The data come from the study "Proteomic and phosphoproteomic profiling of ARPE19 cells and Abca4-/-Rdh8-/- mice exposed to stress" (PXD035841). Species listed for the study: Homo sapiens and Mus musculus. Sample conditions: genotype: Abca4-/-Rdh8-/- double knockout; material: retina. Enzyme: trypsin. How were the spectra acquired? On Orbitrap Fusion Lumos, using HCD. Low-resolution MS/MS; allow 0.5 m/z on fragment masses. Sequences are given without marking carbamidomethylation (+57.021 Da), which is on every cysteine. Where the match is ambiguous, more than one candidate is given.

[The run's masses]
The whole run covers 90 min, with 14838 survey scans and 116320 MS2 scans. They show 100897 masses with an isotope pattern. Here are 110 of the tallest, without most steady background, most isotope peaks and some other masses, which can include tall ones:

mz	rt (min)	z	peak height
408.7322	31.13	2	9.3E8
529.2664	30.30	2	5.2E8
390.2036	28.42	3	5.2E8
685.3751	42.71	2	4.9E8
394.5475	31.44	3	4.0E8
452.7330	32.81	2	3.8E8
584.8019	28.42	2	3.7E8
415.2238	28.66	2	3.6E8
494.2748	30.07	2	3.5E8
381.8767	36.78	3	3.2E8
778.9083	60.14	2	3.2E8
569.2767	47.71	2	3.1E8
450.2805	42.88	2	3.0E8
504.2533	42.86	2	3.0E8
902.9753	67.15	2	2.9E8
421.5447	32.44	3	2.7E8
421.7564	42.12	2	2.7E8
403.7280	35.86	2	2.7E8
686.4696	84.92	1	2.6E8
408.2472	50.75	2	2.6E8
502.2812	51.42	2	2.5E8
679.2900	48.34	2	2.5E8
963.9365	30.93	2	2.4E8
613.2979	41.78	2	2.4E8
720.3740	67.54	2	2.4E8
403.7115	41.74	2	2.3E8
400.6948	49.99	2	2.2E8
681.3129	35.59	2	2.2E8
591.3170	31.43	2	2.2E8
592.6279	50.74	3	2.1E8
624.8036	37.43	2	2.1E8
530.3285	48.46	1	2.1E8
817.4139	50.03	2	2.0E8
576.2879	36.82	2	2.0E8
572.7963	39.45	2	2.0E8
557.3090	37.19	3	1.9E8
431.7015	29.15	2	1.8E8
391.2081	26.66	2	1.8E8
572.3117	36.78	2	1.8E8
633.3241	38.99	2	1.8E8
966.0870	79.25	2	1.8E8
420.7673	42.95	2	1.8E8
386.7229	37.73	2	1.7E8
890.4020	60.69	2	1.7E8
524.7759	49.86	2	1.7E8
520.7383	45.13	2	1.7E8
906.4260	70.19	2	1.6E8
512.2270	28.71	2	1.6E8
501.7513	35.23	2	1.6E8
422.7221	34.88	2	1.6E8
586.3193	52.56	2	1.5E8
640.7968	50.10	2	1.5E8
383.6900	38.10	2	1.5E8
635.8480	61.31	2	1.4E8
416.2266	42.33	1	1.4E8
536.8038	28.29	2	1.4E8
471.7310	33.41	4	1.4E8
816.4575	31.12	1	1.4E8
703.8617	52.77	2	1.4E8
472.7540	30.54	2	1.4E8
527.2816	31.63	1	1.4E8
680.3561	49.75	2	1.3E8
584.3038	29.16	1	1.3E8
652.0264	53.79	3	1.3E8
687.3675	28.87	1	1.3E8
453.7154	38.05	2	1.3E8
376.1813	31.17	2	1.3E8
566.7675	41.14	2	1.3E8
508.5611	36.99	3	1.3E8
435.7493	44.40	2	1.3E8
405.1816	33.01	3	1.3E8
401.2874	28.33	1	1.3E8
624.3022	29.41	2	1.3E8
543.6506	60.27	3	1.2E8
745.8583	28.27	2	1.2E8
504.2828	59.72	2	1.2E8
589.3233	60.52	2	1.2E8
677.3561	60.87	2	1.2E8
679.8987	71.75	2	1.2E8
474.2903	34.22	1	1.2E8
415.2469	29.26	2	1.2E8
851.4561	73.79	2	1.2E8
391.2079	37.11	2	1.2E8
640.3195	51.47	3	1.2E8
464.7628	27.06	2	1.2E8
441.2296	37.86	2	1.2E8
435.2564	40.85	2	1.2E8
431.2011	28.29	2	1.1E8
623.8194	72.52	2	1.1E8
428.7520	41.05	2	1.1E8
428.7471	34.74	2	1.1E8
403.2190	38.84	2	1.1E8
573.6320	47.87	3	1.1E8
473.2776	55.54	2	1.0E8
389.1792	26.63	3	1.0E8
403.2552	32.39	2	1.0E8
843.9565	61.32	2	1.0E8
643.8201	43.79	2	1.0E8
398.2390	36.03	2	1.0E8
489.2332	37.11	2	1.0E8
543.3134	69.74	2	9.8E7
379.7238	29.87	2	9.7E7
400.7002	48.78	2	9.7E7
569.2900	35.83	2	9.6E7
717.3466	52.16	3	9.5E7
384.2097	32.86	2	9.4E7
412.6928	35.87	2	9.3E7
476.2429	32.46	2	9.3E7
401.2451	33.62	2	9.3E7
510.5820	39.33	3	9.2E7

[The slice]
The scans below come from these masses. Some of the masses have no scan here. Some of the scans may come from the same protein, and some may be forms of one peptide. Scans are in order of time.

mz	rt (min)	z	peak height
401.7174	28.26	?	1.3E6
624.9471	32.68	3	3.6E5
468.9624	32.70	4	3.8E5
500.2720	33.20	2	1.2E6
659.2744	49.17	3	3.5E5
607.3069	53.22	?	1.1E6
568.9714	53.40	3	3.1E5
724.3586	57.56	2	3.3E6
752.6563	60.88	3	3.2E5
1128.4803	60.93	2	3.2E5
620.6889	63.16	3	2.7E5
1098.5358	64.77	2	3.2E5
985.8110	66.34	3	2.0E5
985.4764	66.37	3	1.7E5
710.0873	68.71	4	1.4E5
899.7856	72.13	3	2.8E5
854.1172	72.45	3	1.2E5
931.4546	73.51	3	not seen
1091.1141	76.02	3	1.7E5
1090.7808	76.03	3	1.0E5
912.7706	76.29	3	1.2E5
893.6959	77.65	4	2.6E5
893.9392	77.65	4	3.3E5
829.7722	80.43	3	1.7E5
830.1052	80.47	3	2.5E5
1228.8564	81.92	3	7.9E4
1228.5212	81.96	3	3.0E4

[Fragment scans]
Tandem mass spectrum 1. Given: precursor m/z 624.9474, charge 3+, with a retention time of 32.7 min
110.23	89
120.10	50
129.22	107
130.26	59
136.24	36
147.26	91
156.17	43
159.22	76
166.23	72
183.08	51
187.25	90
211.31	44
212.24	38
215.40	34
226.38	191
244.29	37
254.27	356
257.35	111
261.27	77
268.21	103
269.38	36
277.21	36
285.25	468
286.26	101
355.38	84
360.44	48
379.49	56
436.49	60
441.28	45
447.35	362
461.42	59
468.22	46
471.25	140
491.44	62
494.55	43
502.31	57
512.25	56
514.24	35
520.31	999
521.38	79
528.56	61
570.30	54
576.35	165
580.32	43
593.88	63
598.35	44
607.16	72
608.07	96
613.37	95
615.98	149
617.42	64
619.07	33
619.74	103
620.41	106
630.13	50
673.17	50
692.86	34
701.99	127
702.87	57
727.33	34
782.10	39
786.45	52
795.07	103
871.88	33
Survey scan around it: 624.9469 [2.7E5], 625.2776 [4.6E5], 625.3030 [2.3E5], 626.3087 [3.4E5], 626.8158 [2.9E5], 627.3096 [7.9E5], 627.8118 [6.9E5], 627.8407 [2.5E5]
Ions assigned: 110.23 = imm H, 129.22 = y1-H2O, 147.26 = y1, 159.22 = imm W, 261.27 = y2, 268.21 = b2-NH3, 285.25 = b2, 360.44 = y3, 436.49 = y8 2+, 461.42 = y4, 471.25 = b3, 576.35 = y16 3+ or b16 3+, 701.99 = y14 2+, 795.07 = y15 2+
Shortlist:
1. FHWGSSDGQGSEHTVNK | 0.99

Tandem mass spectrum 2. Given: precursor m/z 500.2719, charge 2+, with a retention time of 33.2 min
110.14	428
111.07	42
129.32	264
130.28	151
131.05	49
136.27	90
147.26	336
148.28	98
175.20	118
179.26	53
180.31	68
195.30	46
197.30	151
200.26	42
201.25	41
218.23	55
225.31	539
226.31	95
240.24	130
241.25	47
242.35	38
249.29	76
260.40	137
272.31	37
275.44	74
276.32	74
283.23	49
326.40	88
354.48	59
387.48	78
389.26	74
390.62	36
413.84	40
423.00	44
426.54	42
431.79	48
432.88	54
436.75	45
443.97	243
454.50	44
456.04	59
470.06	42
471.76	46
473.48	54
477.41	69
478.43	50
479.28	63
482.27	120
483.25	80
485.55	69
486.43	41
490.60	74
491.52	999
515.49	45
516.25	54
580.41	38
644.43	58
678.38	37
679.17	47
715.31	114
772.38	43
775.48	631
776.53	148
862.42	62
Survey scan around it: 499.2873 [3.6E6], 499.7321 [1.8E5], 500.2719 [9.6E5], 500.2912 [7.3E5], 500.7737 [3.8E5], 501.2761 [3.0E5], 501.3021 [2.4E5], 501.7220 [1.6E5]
Ions assigned: 136.27 = imm Y, 175.20 = y1, 197.30 = a2, 225.31 = b2, 387.48 = y3, 491.52 = precursor-H2O 2+, 515.49 = y4, 678.38 = y5, 775.48 = y6, 776.53 = y6 13C
Shortlist:
1. HSPYQVLR | 0.98

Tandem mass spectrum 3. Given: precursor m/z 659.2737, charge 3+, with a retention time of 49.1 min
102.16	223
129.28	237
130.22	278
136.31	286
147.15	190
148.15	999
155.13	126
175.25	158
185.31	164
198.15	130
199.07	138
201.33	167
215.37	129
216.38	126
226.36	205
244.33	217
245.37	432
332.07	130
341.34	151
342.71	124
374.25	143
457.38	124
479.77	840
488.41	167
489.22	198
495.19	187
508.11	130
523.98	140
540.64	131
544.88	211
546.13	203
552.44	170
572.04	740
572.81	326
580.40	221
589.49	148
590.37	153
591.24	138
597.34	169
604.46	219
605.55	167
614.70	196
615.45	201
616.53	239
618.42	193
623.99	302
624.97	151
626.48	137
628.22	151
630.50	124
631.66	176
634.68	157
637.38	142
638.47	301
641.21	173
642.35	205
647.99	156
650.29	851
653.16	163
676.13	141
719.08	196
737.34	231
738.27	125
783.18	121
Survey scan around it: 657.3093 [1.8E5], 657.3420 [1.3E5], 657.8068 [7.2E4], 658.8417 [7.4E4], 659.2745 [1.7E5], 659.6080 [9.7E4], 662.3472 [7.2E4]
Ions assigned: 147.15 = y1, 479.77 = b9 2+, 572.04 = b11-H2O 2+, 614.70 = y10 2+, 638.47 = b12 2+
Shortlist:
1. SPSESMEPLDSDYFEDK | 0.50
2. EIHDLEQTNM(ox)EDEDIE | 0.05
3. something unlisted | 0.45
The fragments do not clearly separate these candidates.

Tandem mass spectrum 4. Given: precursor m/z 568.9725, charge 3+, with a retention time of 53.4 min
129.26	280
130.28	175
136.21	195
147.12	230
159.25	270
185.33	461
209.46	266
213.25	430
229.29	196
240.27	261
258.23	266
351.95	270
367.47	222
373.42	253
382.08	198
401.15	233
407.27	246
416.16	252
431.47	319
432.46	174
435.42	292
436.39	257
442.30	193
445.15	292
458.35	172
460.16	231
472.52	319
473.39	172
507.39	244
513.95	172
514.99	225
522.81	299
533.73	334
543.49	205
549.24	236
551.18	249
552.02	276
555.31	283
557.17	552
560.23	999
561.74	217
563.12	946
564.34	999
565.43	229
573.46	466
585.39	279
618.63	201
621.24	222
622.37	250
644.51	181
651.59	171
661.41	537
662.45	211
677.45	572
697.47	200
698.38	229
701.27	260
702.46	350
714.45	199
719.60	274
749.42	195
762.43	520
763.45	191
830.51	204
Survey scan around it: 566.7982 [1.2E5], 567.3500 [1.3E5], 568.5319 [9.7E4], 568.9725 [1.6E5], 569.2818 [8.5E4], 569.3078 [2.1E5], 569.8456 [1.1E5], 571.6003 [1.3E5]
Ions assigned: 147.12 = y1, 351.95 = b6 2+, 416.16 = y10 3+ or b7 2+, 431.47 = y3, 442.30 = b4-H2O, 460.16 = b4, 472.52 = b8 2+, 522.81 = b9 2+, 555.31 = b5-H2O, 560.23 = y4, 563.12 = precursor-H2O 3+, 573.46 = b10 2+ or b5, 661.41 = y5, 662.45 = y5 13C, 702.46 = b6, 762.43 = y6, 763.45 = y6 13C, 830.51 = b7
Shortlist:
1. TKDDLEQLTTEIK(carb)K | 0.90

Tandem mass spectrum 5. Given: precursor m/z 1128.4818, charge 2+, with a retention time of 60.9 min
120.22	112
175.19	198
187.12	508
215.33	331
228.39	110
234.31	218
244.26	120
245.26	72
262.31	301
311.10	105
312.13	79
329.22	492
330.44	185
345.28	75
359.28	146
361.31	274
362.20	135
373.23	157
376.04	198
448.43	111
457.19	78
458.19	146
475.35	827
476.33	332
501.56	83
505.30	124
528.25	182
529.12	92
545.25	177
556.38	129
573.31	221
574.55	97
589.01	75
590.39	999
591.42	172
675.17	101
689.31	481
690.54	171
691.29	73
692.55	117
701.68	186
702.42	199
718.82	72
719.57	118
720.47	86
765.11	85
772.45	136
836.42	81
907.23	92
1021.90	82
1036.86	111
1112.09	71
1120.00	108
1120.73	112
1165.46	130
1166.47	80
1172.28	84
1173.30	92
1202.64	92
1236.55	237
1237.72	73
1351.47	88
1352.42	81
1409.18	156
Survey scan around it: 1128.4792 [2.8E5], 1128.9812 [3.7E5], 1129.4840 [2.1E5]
Ions assigned: 120.22 = imm F, 175.19 = y1, 187.12 = a2, 215.33 = b2, 329.22 = b3, 361.31 = y2, 448.43 = a4, 457.19 = y3-H2O, 475.35 = y3, 573.31 = b5-NH3 or y4-NH3, 590.39 = y4 or b5, 689.31 = y5, 691.29 = a6, 702.42 = b6-NH3, 836.42 = y6, 1165.46 = y9, 1166.47 = y9 13C, 1202.64 = b11-H2O, 1236.55 = y10, 1237.72 = y10 13C
Shortlist:
1. TLNFNEEGDAEEAM(ox)VDNWR | 0.99

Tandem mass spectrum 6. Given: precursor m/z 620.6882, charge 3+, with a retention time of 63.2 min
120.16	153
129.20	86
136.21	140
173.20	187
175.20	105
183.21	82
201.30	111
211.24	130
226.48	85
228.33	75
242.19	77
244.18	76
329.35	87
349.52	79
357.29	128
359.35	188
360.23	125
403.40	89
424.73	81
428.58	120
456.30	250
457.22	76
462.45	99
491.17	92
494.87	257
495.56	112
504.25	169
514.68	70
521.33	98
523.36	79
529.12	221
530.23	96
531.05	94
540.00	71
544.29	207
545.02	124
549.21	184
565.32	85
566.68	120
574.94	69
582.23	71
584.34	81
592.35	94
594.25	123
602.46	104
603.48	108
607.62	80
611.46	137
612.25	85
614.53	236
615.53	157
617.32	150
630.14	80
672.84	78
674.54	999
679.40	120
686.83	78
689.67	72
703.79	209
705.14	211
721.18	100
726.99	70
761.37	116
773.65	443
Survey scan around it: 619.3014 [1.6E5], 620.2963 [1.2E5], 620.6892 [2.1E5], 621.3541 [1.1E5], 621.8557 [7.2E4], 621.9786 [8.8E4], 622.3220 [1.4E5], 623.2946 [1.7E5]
Ions assigned: 175.20 = y1, 211.24 = b4 2+, 403.40 = y3 or b4-H2O, 494.87 = b11 2+, 504.25 = y4, 544.29 = b12 2+, 565.32 = b6, 594.25 = b13 2+, 617.32 = y5, 674.54 = y6, 761.37 = b8, 773.65 = y7
Shortlist:
1. IGLHSGPVVAGVVGLTMPR | 0.99

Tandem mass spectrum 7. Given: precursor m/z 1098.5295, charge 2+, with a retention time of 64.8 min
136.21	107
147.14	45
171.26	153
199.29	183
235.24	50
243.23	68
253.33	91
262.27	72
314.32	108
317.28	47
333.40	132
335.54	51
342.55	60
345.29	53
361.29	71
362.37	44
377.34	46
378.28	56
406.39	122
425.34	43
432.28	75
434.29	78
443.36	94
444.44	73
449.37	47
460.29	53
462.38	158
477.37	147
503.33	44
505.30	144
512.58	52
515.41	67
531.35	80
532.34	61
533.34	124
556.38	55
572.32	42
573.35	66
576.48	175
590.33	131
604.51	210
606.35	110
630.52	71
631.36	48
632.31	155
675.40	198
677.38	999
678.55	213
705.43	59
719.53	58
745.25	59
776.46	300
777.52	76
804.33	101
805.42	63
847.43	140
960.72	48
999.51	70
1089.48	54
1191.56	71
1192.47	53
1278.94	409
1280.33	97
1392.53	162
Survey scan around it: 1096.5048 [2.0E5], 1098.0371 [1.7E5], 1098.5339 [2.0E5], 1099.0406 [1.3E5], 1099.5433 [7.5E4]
Ions assigned: none
Shortlist: no reliable match

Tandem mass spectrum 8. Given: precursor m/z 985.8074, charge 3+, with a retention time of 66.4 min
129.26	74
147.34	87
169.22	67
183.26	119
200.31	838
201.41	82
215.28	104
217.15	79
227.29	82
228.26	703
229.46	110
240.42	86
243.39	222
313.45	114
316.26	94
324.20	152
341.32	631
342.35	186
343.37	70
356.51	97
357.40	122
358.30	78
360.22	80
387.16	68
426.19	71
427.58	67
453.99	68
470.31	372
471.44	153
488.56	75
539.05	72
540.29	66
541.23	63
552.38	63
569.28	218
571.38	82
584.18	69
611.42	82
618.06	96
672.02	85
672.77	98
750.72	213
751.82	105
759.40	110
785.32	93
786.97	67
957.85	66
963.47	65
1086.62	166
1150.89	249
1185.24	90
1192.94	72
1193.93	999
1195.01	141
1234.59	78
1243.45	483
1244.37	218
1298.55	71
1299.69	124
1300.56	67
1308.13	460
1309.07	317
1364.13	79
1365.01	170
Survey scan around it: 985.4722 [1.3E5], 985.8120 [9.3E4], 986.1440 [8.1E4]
Ions assigned: 129.26 = y1-H2O, 147.34 = y1, 200.31 = a2, 228.26 = b2 or y2-H2O, 324.20 = b3-NH3, 341.32 = b3, 360.22 = y3, 470.31 = b4, 471.44 = b4 13C, 488.56 = y4, 552.38 = b5-NH3, 569.28 = b5, 571.38 = b10 2+, 759.40 = y7, 785.32 = b7, 786.97 = y14 2+, 1150.89 = y20 2+, 1185.24 = y21-H2O 2+, 1193.93 = y21 2+, 1243.45 = y22 2+, 1298.55 = b23 2+, 1308.13 = y23 2+, 1365.01 = y24 2+
Shortlist:
1. NLLEVSEVEQELACQN(deam)DHSSALQNVK | 0.40
2. NLLEVSEVEQ(deam)ELACQNDHSSALQNVK | 0.25
3. NLLEVSEVEQELACQ(deam)NDHSSALQNVK | 0.25
Positional isomers that this scan does not fully resolve.

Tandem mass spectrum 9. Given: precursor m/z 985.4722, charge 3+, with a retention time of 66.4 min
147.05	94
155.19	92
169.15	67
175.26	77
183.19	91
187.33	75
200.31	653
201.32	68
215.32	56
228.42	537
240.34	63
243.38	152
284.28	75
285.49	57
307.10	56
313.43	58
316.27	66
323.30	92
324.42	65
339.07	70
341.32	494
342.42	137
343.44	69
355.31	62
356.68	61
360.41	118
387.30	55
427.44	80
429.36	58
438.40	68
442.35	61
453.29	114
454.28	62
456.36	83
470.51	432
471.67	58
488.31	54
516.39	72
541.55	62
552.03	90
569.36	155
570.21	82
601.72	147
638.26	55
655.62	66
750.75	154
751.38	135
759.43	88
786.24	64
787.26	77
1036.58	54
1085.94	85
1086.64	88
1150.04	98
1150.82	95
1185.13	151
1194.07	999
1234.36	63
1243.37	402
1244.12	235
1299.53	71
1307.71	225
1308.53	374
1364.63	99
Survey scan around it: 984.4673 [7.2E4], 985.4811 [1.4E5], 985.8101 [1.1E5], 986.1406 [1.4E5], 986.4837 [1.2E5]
Ions assigned: 147.05 = y1, 200.31 = a2, 228.42 = b2 or y2-H2O, 313.43 = a3, 323.30 = b3-H2O, 341.32 = b3, 360.41 = y3, 453.29 = b4-NH3, 470.51 = b4, 471.67 = b4 13C, 488.31 = y4, 569.36 = b5, 601.72 = y5, 655.62 = y6-NH3, 759.43 = y7, 1085.94 = y19 2+, 1150.04 = y20 2+, 1243.37 = y22 2+, 1307.71 = y23 2+, 1364.63 = y24 2+
Shortlist:
1. NLLEVSEVEQELACQNDHSSALQNVK | 0.99

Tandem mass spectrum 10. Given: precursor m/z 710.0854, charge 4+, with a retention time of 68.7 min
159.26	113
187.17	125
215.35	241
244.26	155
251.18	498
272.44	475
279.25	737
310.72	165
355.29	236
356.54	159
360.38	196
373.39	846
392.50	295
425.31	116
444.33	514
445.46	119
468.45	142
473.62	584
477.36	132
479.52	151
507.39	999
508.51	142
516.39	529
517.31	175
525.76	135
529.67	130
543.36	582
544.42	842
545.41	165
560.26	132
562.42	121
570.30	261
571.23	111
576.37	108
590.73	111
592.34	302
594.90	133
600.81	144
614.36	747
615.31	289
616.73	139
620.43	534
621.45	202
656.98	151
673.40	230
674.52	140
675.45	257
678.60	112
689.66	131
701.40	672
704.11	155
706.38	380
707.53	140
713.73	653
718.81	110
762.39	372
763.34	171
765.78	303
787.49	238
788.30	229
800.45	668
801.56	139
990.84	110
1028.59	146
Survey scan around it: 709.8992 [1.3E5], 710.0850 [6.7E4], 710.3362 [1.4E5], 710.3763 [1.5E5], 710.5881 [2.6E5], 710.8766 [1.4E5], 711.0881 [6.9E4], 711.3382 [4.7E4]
Ions assigned: 159.26 = imm W, 355.29 = b3, 360.38 = y3, 468.45 = b4, 473.62 = y4, 544.42 = y5, 545.41 = y5 13C, 673.40 = y6, 787.49 = y7, 990.84 = b18 2+, 1028.59 = y19 2+
Shortlist:
1. PAWLWGAEMGANEHGVCIANEAINAR | 0.80
2. something unlisted | 0.20

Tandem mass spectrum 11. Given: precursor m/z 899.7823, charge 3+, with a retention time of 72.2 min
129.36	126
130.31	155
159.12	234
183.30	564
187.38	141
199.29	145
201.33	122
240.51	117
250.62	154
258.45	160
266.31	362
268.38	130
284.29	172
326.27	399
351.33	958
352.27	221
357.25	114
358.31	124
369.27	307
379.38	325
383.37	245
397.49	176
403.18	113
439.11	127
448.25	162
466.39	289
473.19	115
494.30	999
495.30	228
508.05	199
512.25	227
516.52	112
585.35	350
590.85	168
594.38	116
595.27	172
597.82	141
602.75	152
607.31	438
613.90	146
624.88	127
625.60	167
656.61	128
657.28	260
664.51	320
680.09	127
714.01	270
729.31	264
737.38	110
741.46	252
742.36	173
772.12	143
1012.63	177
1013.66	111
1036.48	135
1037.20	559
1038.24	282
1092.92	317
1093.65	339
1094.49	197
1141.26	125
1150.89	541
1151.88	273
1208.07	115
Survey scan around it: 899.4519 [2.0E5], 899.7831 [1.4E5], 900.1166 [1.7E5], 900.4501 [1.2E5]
Ions assigned: 159.12 = imm W, 494.30 = b5-H2O, 495.30 = b5-H2O 13C, 512.25 = b5, 585.35 = y5, 607.31 = b6-H2O, 656.61 = y11 2+, 714.01 = y12 2+, 729.31 = y19 3+, 741.46 = y6, 1012.63 = y9, 1013.66 = y9 13C, 1036.48 = y18 2+, 1092.92 = y19 2+, 1150.89 = y20 2+
Shortlist:
1. EGPIDLGACNQDDWITAVRPVIEK as its M+1 isotope | 0.45
2. EGPIDLGACN(deam)QDDWITAVRPVIEK | 0.25
3. EGPIDLGACNQ(deam)DDWITAVRPVIEK | 0.15
4. something unlisted | 0.15

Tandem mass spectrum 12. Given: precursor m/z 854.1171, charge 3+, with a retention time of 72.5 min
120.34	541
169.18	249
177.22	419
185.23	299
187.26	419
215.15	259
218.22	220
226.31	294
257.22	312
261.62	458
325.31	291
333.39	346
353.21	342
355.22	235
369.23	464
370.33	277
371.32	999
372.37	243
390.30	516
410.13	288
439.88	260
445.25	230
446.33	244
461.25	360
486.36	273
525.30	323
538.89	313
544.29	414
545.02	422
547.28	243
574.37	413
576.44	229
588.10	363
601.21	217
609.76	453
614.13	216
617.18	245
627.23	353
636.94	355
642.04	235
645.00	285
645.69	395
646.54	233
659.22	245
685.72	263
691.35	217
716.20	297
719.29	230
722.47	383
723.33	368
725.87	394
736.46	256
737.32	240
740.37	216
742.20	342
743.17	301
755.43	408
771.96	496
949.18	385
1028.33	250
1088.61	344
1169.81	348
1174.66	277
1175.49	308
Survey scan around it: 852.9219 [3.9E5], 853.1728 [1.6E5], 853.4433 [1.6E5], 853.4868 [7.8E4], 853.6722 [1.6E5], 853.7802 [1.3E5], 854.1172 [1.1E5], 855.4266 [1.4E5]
Ions assigned: none
Shortlist: no reliable match

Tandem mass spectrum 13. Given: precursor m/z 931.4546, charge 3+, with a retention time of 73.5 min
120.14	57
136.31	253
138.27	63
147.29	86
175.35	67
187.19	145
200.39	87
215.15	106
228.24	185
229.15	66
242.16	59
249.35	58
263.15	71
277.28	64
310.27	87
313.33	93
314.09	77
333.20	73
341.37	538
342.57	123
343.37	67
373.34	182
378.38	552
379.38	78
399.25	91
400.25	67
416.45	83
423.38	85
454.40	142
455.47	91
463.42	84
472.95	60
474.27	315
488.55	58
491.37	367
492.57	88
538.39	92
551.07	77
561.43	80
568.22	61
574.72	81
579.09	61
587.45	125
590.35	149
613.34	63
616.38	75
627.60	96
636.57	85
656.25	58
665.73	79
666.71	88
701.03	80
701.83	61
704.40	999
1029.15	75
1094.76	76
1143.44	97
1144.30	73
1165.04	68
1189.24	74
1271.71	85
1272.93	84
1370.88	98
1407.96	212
Ions assigned: 136.31 = imm Y, 147.29 = a2, 187.19 = y3 2+, 373.34 = y3, 399.25 = b4-NH3, 416.45 = b4, 474.27 = y4, 538.39 = b11 2+, 561.43 = b5-H2O, 587.45 = y5
Shortlist:
1. SSLQYSSPAPGGCGDQTLGDLLLTPTR as its M+1 isotope | 0.40
2. SSLQYSSPAPGGCGDQ(deam)TLGDLLLTPTR | 0.20
3. something unlisted | 0.40
Deamidation and a 13C precursor both add about 1 Da.

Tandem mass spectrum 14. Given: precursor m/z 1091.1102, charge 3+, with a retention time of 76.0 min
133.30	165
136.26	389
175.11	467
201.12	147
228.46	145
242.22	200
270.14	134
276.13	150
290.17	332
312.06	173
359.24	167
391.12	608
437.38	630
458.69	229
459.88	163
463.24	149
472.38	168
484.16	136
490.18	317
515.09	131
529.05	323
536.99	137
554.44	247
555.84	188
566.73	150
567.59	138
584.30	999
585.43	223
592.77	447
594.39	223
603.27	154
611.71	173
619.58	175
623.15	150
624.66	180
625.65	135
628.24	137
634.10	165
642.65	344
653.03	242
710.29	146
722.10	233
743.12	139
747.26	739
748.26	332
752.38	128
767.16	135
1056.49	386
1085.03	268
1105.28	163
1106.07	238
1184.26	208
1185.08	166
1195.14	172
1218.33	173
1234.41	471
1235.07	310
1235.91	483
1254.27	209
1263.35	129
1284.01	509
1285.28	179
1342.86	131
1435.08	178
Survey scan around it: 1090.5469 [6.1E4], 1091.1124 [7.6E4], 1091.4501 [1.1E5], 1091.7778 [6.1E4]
Ions assigned: 136.26 = imm Y, 175.11 = y1, 276.13 = b2, 290.17 = y2, 437.38 = y3, 463.24 = a4 or b8-H2O 2+, 472.38 = b8 2+, 529.05 = b9 2+, 584.30 = y4, 585.43 = y4 13C, 592.77 = b10 2+, 628.24 = b5, 642.65 = b11 2+, 743.12 = b6, 747.26 = y5, 748.26 = y5 13C, 1056.49 = b9, 1085.03 = precursor-H2O 3+, 1105.28 = y8, 1234.41 = y9
Shortlist:
1. DCNTHDSLLQVCDDYSLEDNEYFFDR as its M+1 isotope | 0.65
2. DCNTHDSLLQVCDDYSLEDN(deam)EYFFDR | 0.05
3. DCNTHDSLLQ(deam)VCDDYSLEDNEYFFDR | 0.05
4. something unlisted | 0.25

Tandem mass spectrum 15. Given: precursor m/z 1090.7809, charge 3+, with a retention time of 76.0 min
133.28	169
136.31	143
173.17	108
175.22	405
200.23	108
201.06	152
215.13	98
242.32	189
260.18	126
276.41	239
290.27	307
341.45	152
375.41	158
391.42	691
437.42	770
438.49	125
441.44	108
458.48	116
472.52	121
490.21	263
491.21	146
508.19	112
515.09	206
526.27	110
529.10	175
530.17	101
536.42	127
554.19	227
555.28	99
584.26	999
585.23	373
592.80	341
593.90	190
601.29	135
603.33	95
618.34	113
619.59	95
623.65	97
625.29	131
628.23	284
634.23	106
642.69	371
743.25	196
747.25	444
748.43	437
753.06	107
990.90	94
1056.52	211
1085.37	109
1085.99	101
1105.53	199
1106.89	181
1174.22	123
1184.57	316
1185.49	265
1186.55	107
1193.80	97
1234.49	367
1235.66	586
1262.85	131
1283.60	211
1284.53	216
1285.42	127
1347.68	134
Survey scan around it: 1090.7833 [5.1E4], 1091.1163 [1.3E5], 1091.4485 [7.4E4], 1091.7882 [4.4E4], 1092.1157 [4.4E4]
Ions assigned: 136.31 = imm Y, 175.22 = y1, 290.27 = y2, 437.42 = y3, 438.49 = y3 13C, 472.52 = b8 2+, 529.10 = b9 2+, 584.26 = y4, 585.23 = y4 13C, 592.80 = b10 2+, 628.23 = b5, 642.69 = b11 2+, 743.25 = b6, 747.25 = y5, 1056.52 = b9, 1105.53 = y8, 1184.57 = b10, 1185.49 = b10 13C, 1234.49 = y9, 1262.85 = b21 2+, 1283.60 = b11, 1347.68 = y10
Shortlist:
1. DCNTHDSLLQVCDDYSLEDNEYFFDR | 0.99

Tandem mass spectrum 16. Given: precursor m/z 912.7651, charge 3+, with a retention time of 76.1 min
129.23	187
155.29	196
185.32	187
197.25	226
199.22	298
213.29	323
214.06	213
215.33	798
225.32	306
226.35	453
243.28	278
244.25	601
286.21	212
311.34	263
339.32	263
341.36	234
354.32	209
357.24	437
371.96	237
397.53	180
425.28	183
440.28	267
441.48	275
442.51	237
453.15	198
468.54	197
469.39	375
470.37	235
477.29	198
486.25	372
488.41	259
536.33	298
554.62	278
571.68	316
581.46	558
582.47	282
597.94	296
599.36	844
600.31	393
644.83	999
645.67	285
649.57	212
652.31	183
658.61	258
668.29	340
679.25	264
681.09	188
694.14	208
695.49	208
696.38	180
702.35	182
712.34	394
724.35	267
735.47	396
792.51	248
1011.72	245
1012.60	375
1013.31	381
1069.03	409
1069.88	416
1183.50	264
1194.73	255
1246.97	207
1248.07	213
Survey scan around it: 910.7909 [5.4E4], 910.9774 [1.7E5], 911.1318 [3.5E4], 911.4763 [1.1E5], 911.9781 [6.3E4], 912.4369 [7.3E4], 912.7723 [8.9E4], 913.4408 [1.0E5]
Ions assigned: 215.33 = a2, 243.28 = b2, 486.25 = b4, 536.33 = y4, 597.94 = y9 2+, 599.36 = b5, 600.31 = b5 13C, 712.34 = b6, 735.47 = y11 2+, 1012.60 = y16 2+, 1069.03 = y17 2+, 1194.73 = y9, 1246.97 = y20 2+
Shortlist:
1. EIENLILNDPDFQHEDYNFLTR as its M+1 isotope | 0.50
2. EIENLILN(deam)DPDFQHEDYNFLTR | 0.25
3. EIENLILNDPDFQ(deam)HEDYNFLTR | 0.05
4. something unlisted | 0.20

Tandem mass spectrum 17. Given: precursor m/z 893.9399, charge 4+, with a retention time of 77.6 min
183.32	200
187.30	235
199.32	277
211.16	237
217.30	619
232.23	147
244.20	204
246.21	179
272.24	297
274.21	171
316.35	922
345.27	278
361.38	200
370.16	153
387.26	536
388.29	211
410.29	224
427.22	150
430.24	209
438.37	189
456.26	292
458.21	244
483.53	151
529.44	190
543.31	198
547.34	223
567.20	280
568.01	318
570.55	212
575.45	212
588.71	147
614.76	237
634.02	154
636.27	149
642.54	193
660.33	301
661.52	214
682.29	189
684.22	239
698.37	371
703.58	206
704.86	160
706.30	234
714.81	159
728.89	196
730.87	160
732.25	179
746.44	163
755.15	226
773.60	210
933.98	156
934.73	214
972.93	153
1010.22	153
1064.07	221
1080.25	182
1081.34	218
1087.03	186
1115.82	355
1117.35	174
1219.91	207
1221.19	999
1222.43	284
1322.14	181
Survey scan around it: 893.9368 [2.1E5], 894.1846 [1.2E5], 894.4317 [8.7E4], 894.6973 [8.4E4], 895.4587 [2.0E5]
Ions assigned: 217.30 = b2, 272.24 = y2, 316.35 = b3, 387.26 = b4, 547.34 = b5, 660.33 = b6, 698.37 = y6, 1080.25 = y18 2+, 1115.82 = y19 2+
Shortlist:
1. SEVACLLASSDPLAQ(deam)ISEDKPYAELWMGTHPR | 0.30
2. SEVACLLASSDPLAQISEDKPYAELWMGTHPR as its M+1 isotope | 0.10
3. something unlisted | 0.60

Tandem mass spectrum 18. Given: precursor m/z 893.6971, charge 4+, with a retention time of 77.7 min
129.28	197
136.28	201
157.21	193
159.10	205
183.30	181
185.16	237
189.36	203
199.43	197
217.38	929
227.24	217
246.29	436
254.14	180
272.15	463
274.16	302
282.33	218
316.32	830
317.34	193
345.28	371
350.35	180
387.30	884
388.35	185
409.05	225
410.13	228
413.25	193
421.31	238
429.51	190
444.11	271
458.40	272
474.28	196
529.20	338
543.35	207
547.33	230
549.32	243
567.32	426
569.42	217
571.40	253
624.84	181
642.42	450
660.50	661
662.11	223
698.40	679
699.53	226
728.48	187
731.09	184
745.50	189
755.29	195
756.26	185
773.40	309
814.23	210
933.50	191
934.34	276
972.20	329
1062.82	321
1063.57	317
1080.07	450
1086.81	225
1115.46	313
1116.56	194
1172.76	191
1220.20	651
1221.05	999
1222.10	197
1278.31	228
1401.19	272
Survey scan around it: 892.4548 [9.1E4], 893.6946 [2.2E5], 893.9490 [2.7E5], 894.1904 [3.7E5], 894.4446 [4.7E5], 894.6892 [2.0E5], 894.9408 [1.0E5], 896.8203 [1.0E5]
Ions assigned: 136.28 = imm Y, 157.21 = y1-H2O, 159.10 = imm W, 217.38 = b2, 254.14 = y2-H2O, 272.15 = y2, 316.32 = b3, 387.30 = b4, 388.35 = b4 13C, 529.20 = b5-H2O, 547.33 = b5, 549.32 = y5-H2O, 567.32 = y5, 642.42 = b6-H2O, 660.50 = b6, 698.40 = y6, 699.53 = y6 13C, 745.50 = a7, 773.40 = b7, 1062.82 = y28 3+, 1115.46 = y19 2+, 1220.20 = y21 2+
Shortlist:
1. SEVACLLASSDPLAQISEDKPYAELWMGTHPR | 0.90

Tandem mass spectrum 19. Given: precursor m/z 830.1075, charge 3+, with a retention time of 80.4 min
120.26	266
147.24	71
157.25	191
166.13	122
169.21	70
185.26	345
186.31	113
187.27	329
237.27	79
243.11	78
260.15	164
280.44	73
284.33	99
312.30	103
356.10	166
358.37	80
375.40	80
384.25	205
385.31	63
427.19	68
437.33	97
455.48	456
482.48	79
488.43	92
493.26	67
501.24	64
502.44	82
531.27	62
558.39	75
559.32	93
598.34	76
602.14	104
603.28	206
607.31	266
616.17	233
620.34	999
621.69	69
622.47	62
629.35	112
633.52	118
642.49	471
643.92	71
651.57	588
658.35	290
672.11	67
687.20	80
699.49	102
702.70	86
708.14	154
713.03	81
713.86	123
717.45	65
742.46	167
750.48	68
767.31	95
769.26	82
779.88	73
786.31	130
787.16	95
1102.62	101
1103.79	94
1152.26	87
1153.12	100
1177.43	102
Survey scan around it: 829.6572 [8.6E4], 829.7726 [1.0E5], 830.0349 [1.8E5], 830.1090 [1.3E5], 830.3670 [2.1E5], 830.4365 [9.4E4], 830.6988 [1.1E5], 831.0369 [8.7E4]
Ions assigned: 147.24 = y1, 185.26 = b2, 243.11 = y2-NH3, 260.15 = y2, 284.33 = b3, 375.40 = y3, 488.43 = y4, 620.34 = y17 3+, 629.35 = b6, 658.35 = y6, 687.20 = y12 2+, 786.31 = y7, 1102.62 = y20 2+, 1152.26 = y21 2+, 1177.43 = y10
Shortlist:
1. ALVSEEGEGKNPVDYIQGLLDLK as its M+1 isotope | 0.85
2. something unlisted | 0.15

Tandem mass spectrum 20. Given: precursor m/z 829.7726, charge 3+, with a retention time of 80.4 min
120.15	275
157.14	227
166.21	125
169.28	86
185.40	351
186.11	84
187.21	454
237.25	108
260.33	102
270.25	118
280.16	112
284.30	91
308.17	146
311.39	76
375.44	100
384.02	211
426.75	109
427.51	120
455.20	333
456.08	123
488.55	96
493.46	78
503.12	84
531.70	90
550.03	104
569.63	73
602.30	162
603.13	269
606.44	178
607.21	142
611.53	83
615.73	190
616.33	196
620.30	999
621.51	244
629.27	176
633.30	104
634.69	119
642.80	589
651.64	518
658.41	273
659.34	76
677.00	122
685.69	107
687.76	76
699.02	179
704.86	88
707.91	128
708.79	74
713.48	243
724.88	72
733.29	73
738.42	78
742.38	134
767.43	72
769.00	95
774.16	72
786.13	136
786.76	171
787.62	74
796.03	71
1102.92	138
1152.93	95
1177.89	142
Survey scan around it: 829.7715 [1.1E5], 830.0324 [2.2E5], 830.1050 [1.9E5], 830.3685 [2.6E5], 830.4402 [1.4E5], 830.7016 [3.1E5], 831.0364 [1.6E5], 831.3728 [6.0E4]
Ions assigned: 157.14 = a2, 185.40 = b2, 260.33 = y2, 284.30 = b3, 375.44 = y3, 488.55 = y4, 606.44 = b12 2+, 629.27 = b6, 658.41 = y6 or a7, 687.76 = y12 2+, 713.48 = b14 2+, 786.13 = b15-H2O 2+, 786.76 = y7 or b15-NH3 2+, 1102.92 = y20 2+, 1177.89 = y10
Shortlist:
1. ALVSEEGEGKNPVDYIQGLLDLK | 0.99

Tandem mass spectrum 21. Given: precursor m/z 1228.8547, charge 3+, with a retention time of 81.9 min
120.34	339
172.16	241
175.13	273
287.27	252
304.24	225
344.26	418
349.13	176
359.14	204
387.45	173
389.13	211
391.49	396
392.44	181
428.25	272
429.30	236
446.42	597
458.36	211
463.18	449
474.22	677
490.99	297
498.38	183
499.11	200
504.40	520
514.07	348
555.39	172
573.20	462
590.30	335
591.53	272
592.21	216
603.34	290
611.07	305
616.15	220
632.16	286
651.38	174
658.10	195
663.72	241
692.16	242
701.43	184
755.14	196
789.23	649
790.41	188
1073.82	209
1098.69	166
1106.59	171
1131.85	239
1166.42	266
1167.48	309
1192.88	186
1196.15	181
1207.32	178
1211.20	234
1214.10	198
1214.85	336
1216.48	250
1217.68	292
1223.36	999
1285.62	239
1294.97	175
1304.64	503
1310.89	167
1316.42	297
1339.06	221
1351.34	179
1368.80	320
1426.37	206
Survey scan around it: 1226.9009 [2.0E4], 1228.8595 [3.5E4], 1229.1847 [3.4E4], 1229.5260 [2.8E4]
Ions assigned: 120.34 = imm F, 172.16 = b2, 175.13 = y1, 304.24 = y2, 344.26 = b4, 391.49 = y3, 474.22 = b5-NH3, 504.40 = y4, 573.20 = b6-NH3, 590.30 = b6, 603.34 = y5, 789.23 = y6, 790.41 = y6 13C, 1073.82 = y18 2+, 1214.10 = y21-H2O 2+, 1304.64 = y22 2+, 1368.80 = y23 2+
Shortlist:
1. NGDGFVDQDEYIADMFSHEDN(deam)GPEPDWVLSER | 0.40
2. something unlisted | 0.60

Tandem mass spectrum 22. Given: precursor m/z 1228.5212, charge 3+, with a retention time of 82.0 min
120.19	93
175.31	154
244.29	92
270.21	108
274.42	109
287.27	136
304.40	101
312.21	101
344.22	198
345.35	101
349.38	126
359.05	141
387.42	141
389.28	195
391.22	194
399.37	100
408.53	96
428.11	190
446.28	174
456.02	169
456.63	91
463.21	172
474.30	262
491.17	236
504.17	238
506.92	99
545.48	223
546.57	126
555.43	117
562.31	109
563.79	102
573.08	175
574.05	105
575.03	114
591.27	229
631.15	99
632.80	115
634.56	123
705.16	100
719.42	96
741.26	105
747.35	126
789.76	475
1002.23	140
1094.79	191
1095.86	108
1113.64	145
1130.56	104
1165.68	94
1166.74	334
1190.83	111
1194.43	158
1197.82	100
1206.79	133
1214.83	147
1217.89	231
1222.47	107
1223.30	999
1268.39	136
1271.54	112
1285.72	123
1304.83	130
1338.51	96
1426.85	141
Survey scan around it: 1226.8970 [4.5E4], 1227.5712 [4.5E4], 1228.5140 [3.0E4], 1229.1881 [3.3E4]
Ions assigned: 120.19 = imm F, 175.31 = y1, 270.21 = b3-NH3, 287.27 = b3 or y2-NH3, 304.40 = y2, 344.22 = b4, 391.22 = y3, 463.21 = a5, 474.30 = b5-NH3, 491.17 = b5, 504.17 = y4, 562.31 = a6, 705.16 = b7, 789.76 = y6, 1113.64 = y9-NH3, 1130.56 = y9 or y19 2+, 1190.83 = y31 3+, 1222.47 = b11-H2O or y21 2+
Shortlist:
1. NGDGFVDQDEYIADMFSHEDNGPEPDWVLSER | 0.90

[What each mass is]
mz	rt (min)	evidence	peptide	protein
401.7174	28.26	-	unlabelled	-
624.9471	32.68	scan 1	FHWGSSDGQGSEHTVNK	Ca2
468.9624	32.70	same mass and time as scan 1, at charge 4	FHWGSSDGQGSEHTVNK	Ca2
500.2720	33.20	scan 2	HSPYQVLR	Gucy2f
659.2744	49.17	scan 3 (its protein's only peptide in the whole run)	SPSESMEPLDSDYFEDK (uncertain)	Rpgr, if the peptide is right (rests on one peptide)
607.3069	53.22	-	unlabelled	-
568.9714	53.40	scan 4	TKDDLEQLTTEIK(carb)K	Stx3
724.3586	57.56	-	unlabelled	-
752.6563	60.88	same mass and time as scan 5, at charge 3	TLNFNEEGDAEEAM(ox)VDNWR	Ca2
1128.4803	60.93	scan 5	TLNFNEEGDAEEAM(ox)VDNWR	Ca2
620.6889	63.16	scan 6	IGLHSGPVVAGVVGLTMPR	Gucy2f
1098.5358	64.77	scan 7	unlabelled	-
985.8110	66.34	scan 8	NLLEVSEVEQELACQN(deam)DHSSALQNVK (site uncertain)	Vps45
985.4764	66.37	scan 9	NLLEVSEVEQELACQNDHSSALQNVK	Vps45
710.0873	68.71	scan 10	PAWLWGAEMGANEHGVCIANEAINAR (uncertain)	Scrn1, if the peptide is right
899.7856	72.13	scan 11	EGPIDLGACNQDDWITAVRPVIEK as its M+1 isotope (modification uncertain)	Uchl5
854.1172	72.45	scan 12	unlabelled	-
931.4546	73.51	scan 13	SSLQYSSPAPGGCGDQTLGDLLLTPTR as its M+1 isotope (only a guess)	Gart, if the peptide is right
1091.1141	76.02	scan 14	DCNTHDSLLQVCDDYSLEDNEYFFDR as its M+1 isotope (uncertain)	Kcnb1, if the peptide is right
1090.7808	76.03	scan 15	DCNTHDSLLQVCDDYSLEDNEYFFDR	Kcnb1
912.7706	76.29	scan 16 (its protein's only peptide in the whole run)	EIENLILNDPDFQHEDYNFLTR as its M+1 isotope (modification uncertain)	Acox1 (rests on one peptide)
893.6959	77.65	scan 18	SEVACLLASSDPLAQISEDKPYAELWMGTHPR	Mpi
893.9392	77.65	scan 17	SEVACLLASSDPLAQ(deam)ISEDKPYAELWMGTHPR (only a guess)	Mpi, if the peptide is right
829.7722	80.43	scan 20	ALVSEEGEGKNPVDYIQGLLDLK	Cul3
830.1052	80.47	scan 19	ALVSEEGEGKNPVDYIQGLLDLK as its M+1 isotope	Cul3
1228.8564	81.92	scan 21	NGDGFVDQDEYIADMFSHEDN(deam)GPEPDWVLSER (only a guess)	Rcn1, if the peptide is right
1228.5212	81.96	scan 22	NGDGFVDQDEYIADMFSHEDNGPEPDWVLSER	Rcn1

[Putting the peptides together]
- Scans 1 and 5: 2 peptides of Carbonic anhydrase 2 (Ca2, P00920). These scans cover residues 95-111 and 227-245 of its 260 residues.
- Scans 2 and 6: 2 peptides of Retinal guanylyl cyclase 2 (Gucy2f, Q5SDA5). These scans cover residues 292-299 and 981-999 of its 1108 residues.